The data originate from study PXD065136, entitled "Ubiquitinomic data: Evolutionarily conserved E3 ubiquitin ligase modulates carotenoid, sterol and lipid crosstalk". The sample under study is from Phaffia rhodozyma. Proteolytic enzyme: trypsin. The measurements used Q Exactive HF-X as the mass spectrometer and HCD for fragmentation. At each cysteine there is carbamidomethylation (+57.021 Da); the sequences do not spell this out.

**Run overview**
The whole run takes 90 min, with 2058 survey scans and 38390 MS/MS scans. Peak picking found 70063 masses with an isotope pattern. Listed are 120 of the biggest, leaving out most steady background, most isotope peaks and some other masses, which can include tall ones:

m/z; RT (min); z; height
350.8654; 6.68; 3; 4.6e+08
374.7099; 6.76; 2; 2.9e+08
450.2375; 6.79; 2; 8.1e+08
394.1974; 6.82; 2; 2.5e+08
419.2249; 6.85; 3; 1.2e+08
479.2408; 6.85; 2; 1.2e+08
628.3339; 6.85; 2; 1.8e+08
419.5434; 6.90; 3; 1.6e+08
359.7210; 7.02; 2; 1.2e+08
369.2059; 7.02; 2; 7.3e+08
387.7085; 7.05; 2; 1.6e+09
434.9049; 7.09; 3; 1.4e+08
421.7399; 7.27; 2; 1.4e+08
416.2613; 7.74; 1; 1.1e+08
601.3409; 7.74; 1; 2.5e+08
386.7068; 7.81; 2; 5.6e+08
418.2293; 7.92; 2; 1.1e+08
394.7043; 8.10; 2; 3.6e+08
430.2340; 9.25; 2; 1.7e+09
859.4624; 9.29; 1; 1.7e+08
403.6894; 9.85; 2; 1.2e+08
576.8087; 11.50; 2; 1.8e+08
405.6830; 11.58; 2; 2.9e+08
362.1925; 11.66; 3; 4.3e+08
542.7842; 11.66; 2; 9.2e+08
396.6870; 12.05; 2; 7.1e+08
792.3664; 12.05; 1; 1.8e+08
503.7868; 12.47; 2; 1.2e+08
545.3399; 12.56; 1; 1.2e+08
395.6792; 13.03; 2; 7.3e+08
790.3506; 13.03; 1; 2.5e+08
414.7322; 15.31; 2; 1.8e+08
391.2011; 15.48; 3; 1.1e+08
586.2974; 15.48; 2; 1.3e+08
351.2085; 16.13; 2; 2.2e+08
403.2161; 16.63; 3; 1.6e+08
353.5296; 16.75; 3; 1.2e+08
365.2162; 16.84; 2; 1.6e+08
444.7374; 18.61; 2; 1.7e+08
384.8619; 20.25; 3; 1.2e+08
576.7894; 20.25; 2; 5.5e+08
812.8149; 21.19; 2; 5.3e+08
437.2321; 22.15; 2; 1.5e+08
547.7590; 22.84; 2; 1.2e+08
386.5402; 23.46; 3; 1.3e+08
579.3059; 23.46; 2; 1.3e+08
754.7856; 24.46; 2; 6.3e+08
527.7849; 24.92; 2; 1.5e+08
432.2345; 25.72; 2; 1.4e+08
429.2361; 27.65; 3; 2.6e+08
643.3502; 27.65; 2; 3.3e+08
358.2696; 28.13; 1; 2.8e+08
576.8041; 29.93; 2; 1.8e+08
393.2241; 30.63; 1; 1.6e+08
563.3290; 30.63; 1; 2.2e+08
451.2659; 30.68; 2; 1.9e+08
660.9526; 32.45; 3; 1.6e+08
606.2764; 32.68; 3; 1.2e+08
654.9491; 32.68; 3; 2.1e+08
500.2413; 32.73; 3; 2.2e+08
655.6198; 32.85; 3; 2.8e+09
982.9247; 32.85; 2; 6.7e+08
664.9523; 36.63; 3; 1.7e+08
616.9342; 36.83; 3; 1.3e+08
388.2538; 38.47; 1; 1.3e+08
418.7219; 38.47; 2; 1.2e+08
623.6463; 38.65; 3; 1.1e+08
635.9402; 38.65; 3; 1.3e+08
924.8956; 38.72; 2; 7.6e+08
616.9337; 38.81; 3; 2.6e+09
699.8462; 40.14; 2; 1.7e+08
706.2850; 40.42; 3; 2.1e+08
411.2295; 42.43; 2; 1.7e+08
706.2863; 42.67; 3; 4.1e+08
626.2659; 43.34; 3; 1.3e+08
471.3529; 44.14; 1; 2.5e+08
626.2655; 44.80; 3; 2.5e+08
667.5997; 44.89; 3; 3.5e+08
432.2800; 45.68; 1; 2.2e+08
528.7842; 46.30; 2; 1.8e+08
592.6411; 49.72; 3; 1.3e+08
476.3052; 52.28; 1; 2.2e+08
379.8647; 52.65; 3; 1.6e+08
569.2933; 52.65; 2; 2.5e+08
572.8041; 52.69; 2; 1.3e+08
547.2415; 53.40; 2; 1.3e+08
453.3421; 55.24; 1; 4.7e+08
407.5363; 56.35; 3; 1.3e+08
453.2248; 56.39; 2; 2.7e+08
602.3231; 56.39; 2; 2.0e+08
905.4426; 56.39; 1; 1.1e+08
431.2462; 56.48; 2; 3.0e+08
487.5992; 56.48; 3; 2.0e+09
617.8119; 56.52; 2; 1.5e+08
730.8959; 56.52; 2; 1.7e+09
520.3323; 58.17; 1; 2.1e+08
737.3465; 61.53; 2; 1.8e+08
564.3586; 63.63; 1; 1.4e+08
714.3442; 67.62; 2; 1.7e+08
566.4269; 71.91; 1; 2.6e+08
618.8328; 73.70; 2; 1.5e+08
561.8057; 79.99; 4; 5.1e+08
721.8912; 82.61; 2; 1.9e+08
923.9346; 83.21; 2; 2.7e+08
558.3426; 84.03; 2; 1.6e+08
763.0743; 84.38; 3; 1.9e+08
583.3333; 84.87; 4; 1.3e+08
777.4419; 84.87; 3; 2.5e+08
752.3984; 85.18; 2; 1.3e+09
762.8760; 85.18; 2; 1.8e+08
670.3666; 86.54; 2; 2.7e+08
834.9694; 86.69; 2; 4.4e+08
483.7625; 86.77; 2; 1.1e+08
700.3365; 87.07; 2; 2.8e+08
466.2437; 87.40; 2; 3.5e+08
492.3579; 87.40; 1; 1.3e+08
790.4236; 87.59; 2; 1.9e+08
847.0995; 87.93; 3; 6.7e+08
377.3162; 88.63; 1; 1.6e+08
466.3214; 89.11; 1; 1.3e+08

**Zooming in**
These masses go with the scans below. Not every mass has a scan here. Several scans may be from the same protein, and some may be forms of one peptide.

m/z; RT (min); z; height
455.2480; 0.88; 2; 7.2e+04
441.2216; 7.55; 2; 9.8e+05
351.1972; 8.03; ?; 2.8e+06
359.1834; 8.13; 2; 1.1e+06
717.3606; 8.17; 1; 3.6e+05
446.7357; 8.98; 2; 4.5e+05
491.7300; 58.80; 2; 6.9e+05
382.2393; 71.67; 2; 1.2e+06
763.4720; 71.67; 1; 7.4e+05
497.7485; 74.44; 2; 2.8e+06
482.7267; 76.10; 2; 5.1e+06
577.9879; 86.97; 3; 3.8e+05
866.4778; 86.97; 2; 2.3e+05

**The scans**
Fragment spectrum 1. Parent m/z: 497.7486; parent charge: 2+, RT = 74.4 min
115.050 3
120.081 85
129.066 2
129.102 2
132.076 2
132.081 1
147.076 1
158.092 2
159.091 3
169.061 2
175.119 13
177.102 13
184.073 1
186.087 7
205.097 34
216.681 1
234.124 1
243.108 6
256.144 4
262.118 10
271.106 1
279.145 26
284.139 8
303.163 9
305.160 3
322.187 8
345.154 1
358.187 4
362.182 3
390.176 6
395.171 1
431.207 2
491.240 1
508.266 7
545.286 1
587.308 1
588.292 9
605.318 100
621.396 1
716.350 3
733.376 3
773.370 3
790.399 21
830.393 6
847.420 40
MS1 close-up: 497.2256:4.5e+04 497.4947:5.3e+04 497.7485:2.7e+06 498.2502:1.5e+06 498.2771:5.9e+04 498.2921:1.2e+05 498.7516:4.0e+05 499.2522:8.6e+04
Interpretation: FGGQPWFR (0.99)
From: Mitochondrial carrier protein (A0A0F7SNF4, Phaffia rhodozyma)
Peak labels: y4 (605.318); imm. F (120.081); y7 (847.420); b2 (205.097); y6 (790.399); y1 (175.119); a2 (177.102); b3 (262.118); y4++ (303.163); y4-NH3 (588.292); y2 (322.187); internal PW (284.139); internal GQ (186.087); y3 (508.266); internal GGQ (243.108); b4 (390.176); y7-NH3 (830.393); internal PW-CO (256.144); y5 (733.376); imm. W (159.091); y6-NH3 (773.370); internal GG (115.050); a4 (362.182); y5-NH3 (716.350); y2-NH3 (305.160); internal PWF (431.207); y1-NH3 (158.092); a3 (234.124); y4-H2O (587.308); y3-NH3 (491.240)

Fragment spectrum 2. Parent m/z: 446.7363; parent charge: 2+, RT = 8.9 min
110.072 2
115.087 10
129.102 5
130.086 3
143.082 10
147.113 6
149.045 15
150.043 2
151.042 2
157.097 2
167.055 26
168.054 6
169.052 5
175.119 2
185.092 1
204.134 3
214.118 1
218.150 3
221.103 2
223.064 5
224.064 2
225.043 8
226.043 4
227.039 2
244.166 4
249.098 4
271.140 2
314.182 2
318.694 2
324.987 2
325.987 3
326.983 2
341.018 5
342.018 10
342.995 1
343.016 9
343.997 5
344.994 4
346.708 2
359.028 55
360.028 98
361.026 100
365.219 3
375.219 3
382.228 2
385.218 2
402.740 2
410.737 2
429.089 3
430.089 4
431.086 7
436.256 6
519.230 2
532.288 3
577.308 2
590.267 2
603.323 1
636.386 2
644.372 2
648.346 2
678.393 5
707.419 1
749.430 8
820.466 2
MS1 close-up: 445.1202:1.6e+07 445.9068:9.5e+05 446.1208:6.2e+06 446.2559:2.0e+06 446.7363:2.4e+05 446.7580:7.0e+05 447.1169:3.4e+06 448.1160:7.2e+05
Interpretation: [-17.0265]-QHAQAAVGK (0.90)
From: Mitochondrial carrier protein (A0A0F7SNF4, Phaffia rhodozyma)
Peak labels: y1 (147.113); y1-H2O (129.102); b2 (249.098); y2 (204.134); y1-NH3 (130.086); a2 (221.103); b5 (519.230); y7 (644.372); imm. H (110.072); b6 (590.267)
Apparently also in the isolation window: SPAHAIAPK [z=2] - b2 (185.092); y2 (244.166); b6 (577.308); y6 (636.386); b7 (648.346); y7 (707.419)

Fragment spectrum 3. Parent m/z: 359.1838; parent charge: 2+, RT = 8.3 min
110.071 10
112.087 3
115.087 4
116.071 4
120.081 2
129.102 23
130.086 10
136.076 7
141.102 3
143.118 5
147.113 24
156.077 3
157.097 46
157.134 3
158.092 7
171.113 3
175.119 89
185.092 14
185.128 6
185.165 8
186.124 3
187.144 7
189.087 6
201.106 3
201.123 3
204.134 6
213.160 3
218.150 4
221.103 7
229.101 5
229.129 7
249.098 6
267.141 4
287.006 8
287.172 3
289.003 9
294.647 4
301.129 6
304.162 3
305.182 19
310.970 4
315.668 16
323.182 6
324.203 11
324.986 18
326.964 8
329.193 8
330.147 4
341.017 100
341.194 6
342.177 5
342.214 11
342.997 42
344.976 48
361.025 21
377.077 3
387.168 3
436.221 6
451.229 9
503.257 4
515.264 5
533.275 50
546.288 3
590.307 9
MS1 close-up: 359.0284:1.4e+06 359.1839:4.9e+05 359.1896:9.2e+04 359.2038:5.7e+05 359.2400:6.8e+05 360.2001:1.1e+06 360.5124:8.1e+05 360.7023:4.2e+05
Interpretation: SPPMTGK (0.99)
From: Mitochondrial carrier protein (A0A0F7SNF4, Phaffia rhodozyma)
Peak labels: y5 (533.275); a2 (157.097); y1 (147.113); y1-H2O (129.102); y3 (305.182); y6++ (315.668); b2 (185.092); y1-NH3 (130.086); y2 (204.134); y4 (436.221); y5-H2O (515.264); internal PMT (330.147); y5++ (267.141); internal PMTG (387.168); y3-H2O (287.172); y2-H2O (186.124)

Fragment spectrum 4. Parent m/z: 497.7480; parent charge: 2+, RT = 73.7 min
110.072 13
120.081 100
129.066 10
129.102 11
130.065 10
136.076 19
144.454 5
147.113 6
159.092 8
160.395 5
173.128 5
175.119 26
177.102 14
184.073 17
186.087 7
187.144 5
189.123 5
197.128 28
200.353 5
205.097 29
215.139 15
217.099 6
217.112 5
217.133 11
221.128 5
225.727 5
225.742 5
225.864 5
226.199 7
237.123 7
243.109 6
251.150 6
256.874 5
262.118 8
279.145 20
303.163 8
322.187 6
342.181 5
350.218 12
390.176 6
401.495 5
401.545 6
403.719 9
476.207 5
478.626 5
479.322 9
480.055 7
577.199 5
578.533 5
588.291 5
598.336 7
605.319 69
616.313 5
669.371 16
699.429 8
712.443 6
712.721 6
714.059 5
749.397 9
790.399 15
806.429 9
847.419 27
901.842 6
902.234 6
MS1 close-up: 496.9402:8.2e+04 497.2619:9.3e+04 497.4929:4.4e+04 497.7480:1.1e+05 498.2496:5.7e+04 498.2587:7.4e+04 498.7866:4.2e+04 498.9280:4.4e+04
The same precursor as scan 1. The peaks in common include scan 1's b3, b4, y1, y2, y4, y4++, y6 and y7.
Interpretation: FGGQPWFR (0.99)
From: Mitochondrial carrier protein (A0A0F7SNF4, Phaffia rhodozyma)
Peak labels: imm. F (120.081); y4 (605.319); b2 (205.097); y7 (847.419); y1 (175.119); y6 (790.399); a2 (177.102); b3 (262.118); imm. W (159.092); y4++ (303.163); internal GQ (186.087); y2 (322.187); internal GGQ (243.109); b4 (390.176); y4-NH3 (588.291)

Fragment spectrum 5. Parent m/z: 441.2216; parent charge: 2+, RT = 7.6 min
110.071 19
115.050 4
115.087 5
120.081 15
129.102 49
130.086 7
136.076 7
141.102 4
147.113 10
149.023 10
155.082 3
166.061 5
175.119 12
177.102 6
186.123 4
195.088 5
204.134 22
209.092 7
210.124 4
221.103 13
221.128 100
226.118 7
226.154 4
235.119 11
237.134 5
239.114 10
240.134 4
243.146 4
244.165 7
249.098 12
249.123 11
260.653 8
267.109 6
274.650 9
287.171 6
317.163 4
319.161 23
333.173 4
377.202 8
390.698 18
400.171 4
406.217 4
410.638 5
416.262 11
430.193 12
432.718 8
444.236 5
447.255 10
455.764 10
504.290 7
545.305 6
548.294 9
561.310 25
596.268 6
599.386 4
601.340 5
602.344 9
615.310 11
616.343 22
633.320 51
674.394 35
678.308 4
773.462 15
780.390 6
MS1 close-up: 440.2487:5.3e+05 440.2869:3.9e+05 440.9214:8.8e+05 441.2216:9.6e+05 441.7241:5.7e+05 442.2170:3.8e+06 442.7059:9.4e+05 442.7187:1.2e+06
Interpretation: TFGEKN[+0.9840]GK (0.99)
From: Mitochondrial carrier protein (A0A0F7SNF4, Phaffia rhodozyma)
Peak labels: a2 (221.128); y6 (633.320); y1-H2O (129.102); y3 (319.161); y2 (204.134); y7++ (390.698); imm. F (120.081); internal GEKN[+0.9840] (430.193); b2 (249.123); y6-H2O (615.310); y1 (147.113); y4 (447.255); y1-NH3 (130.086); y7 (780.390); y6++ (317.163); b6 (678.308); y2-H2O (186.123)

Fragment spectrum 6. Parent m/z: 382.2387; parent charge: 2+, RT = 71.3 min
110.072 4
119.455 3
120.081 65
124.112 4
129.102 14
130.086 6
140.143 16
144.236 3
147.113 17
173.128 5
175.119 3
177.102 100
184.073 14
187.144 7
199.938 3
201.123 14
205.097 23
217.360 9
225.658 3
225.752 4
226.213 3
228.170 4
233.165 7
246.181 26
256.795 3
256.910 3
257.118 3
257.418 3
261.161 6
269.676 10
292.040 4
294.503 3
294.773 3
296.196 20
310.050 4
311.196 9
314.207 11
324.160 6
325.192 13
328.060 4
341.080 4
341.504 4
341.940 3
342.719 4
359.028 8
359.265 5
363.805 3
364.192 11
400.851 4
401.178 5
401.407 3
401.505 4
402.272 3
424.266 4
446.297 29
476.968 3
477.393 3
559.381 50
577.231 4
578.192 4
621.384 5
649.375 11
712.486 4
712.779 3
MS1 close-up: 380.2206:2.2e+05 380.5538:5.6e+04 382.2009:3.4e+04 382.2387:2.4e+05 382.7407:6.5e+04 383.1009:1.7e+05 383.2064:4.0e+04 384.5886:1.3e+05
Interpretation: GFLSIVK (0.99)
From: Mitochondrial carrier protein (A0A0F7SNF4, Phaffia rhodozyma)
Peak labels: a2 (177.102); imm. F (120.081); y5 (559.381); y4 (446.297); y2 (246.181); b2 (205.097); internal LSI-H2O (296.196); y1 (147.113); y1-H2O (129.102); internal LS (201.123); internal LSI (314.207); internal FL-CO (233.165); internal FL (261.161); y1-NH3 (130.086); y3 (359.265); internal LS-CO (173.128); y2-H2O (228.170)

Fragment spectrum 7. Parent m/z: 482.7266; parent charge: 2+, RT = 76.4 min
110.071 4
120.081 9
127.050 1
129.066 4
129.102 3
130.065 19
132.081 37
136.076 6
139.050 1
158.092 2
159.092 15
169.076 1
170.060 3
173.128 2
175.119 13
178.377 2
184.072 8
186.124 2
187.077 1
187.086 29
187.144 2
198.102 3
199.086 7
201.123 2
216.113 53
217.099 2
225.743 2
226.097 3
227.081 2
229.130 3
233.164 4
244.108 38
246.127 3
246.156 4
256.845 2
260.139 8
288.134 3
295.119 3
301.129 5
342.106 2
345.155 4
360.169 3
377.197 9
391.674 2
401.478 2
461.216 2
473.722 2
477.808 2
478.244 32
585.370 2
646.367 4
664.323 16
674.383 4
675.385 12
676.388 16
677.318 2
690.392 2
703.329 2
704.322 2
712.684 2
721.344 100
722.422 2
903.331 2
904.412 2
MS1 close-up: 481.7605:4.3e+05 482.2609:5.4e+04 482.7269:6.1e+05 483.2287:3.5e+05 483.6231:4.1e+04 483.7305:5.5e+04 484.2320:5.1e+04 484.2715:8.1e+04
Interpretation: GWGWTMAR (0.99)
From: Mitochondrial carrier protein (A0A0F7SNF4, Phaffia rhodozyma)
Peak labels: y6 (721.344); a2 (216.113); b2 (244.108); y4 (478.244); y5 (664.323); imm. W (159.092); y1 (175.119); y3 (377.197); internal WT-CO (260.139); b3 (301.129); y2 (246.156); internal GWT (345.155); y2-NH3 (229.130); internal WT (288.134); b2-H2O (226.097); y3-NH3 (360.169); y6-H2O (703.329); y4-NH3 (461.216); y6-NH3 (704.322); y1-NH3 (158.092); precursor-H2O++ (473.722)

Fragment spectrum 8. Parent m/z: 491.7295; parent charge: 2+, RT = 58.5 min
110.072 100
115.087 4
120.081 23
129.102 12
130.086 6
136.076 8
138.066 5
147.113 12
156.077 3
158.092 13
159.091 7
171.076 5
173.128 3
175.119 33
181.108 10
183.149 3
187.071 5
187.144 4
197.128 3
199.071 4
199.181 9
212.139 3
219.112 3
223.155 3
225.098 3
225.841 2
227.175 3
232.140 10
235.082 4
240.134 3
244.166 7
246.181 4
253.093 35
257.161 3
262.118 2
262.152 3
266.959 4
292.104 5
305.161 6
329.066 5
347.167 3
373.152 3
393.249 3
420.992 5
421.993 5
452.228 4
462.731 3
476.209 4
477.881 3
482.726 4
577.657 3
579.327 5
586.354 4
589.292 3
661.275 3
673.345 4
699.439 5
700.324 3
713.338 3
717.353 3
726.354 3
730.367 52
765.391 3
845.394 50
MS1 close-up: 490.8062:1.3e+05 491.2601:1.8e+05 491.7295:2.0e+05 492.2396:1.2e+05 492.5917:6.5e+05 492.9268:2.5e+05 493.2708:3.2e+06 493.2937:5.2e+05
Interpretation: HDGGFFFR (0.99)
From: Mitochondrial carrier protein (A0A0F7SNF4, Phaffia rhodozyma)
Peak labels: imm. H (110.072); y6 (730.367); y7 (845.394); b2 (253.093); y1 (175.119); imm. F (120.081); y1-NH3 (158.092); y2-NH3 (305.161); b3-H2O (292.104); y3-NH3 (452.228); precursor-H2O++ (482.726); b2-H2O (235.082); y5 (673.345); y6-NH3 (713.338); b6 (661.275); a2 (225.098); internal GGF (262.118)

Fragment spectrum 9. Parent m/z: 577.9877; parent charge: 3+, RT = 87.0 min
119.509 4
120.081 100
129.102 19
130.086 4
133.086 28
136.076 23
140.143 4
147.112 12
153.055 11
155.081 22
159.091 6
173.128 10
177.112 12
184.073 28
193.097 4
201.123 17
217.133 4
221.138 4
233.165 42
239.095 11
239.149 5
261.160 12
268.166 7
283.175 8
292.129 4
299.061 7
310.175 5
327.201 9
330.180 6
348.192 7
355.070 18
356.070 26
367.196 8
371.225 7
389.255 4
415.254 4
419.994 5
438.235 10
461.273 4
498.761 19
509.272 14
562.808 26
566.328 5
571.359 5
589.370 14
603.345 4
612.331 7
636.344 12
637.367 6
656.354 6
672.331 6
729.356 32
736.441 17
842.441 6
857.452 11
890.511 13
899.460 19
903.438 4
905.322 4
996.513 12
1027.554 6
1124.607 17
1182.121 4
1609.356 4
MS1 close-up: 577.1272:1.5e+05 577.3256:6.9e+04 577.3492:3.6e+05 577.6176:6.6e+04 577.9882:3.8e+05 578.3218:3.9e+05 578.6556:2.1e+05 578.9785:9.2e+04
Interpretation: KFLSLFPGLGYAAGYK (0.99)
From: Mitochondrial carrier protein (A0A0F7SNF4, Phaffia rhodozyma)
Peak labels: imm. F (120.081); internal FL-CO (233.165); y7 (729.356); imm. Y (136.076); internal PG (155.081); y1-H2O (129.102); y10++ (498.761); y9 (899.460); internal LS (201.123); b6 (736.441); b5 (589.370); y5 (509.272); b8 (890.511); internal FL (261.160); y10 (996.513); y1 (147.112); y4 (438.235); internal LS-CO (173.128); y3 (367.196); internal PGL (268.166); internal FLS (348.192); y8 (842.441); y6 (672.331); internal FLS-H2O (330.180); y2 (310.175); b5-H2O (571.359); b11-H2O++ (603.345); y1-NH3 (130.086); b3 (389.255); internal GYA (292.129); internal FLSL (461.273)

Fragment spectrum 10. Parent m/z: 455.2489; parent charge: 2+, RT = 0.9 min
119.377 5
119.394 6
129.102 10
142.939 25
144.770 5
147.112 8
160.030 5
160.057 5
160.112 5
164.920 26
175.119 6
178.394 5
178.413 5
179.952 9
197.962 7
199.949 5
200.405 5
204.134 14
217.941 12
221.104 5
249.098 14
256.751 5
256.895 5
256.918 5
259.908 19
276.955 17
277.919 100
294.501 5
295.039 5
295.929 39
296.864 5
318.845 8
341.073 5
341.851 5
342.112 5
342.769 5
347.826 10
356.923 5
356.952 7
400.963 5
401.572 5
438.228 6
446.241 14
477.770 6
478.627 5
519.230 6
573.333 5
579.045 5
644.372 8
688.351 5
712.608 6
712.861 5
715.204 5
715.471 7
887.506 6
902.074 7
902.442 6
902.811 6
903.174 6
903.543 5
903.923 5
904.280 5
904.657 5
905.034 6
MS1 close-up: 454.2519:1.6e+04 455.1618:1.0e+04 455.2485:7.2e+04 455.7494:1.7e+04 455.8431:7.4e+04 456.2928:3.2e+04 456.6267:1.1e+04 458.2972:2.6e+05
Compared with scan 2, this peptide measures about 17.03 Da heavier. Shared peaks include scan 2's y1, y2 and y7.
Interpretation: QHAQAAVGK (0.90)
From: Mitochondrial carrier protein (A0A0F7SNF4, Phaffia rhodozyma)
Peak labels: b2-NH3 (249.098); y2 (204.134); precursor-H2O++ (446.241); y1-H2O (129.102); y1 (147.112); y7 (644.372); b5-NH3 (519.230); b7-H2O (688.351); y6 (573.333)

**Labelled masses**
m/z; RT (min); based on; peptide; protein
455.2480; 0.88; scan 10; QHAQAAVGK; Mitochondrial carrier protein (A0A0F7SNF4)
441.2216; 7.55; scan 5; TFGEKN[+0.9840]GK; Mitochondrial carrier protein (A0A0F7SNF4)
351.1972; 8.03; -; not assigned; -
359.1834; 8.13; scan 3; SPPMTGK; Mitochondrial carrier protein (A0A0F7SNF4)
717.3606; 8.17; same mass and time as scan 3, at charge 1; SPPMTGK; Mitochondrial carrier protein (A0A0F7SNF4)
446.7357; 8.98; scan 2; [-17.0265]-QHAQAAVGK; Mitochondrial carrier protein (A0A0F7SNF4)
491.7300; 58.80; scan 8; HDGGFFFR; Mitochondrial carrier protein (A0A0F7SNF4)
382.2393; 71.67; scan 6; GFLSIVK; Mitochondrial carrier protein (A0A0F7SNF4)
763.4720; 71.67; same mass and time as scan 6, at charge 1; GFLSIVK; Mitochondrial carrier protein (A0A0F7SNF4)
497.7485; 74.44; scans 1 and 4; FGGQPWFR; Mitochondrial carrier protein (A0A0F7SNF4)
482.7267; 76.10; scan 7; GWGWTMAR; Mitochondrial carrier protein (A0A0F7SNF4)
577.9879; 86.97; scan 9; KFLSLFPGLGYAAGYK; Mitochondrial carrier protein (A0A0F7SNF4)
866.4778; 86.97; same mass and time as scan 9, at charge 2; KFLSLFPGLGYAAGYK; Mitochondrial carrier protein (A0A0F7SNF4)

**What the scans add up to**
- Scans 1, 2, 3, 4, 5, 6, 7, 8, 9 and 10: 8 peptides of Mitochondrial carrier protein (A0A0F7SNF4, Phaffia rhodozyma). These scans cover residues 2-8, 59-83, 91-98, 104-119, 158-164 and 173-180 of its 298 residues.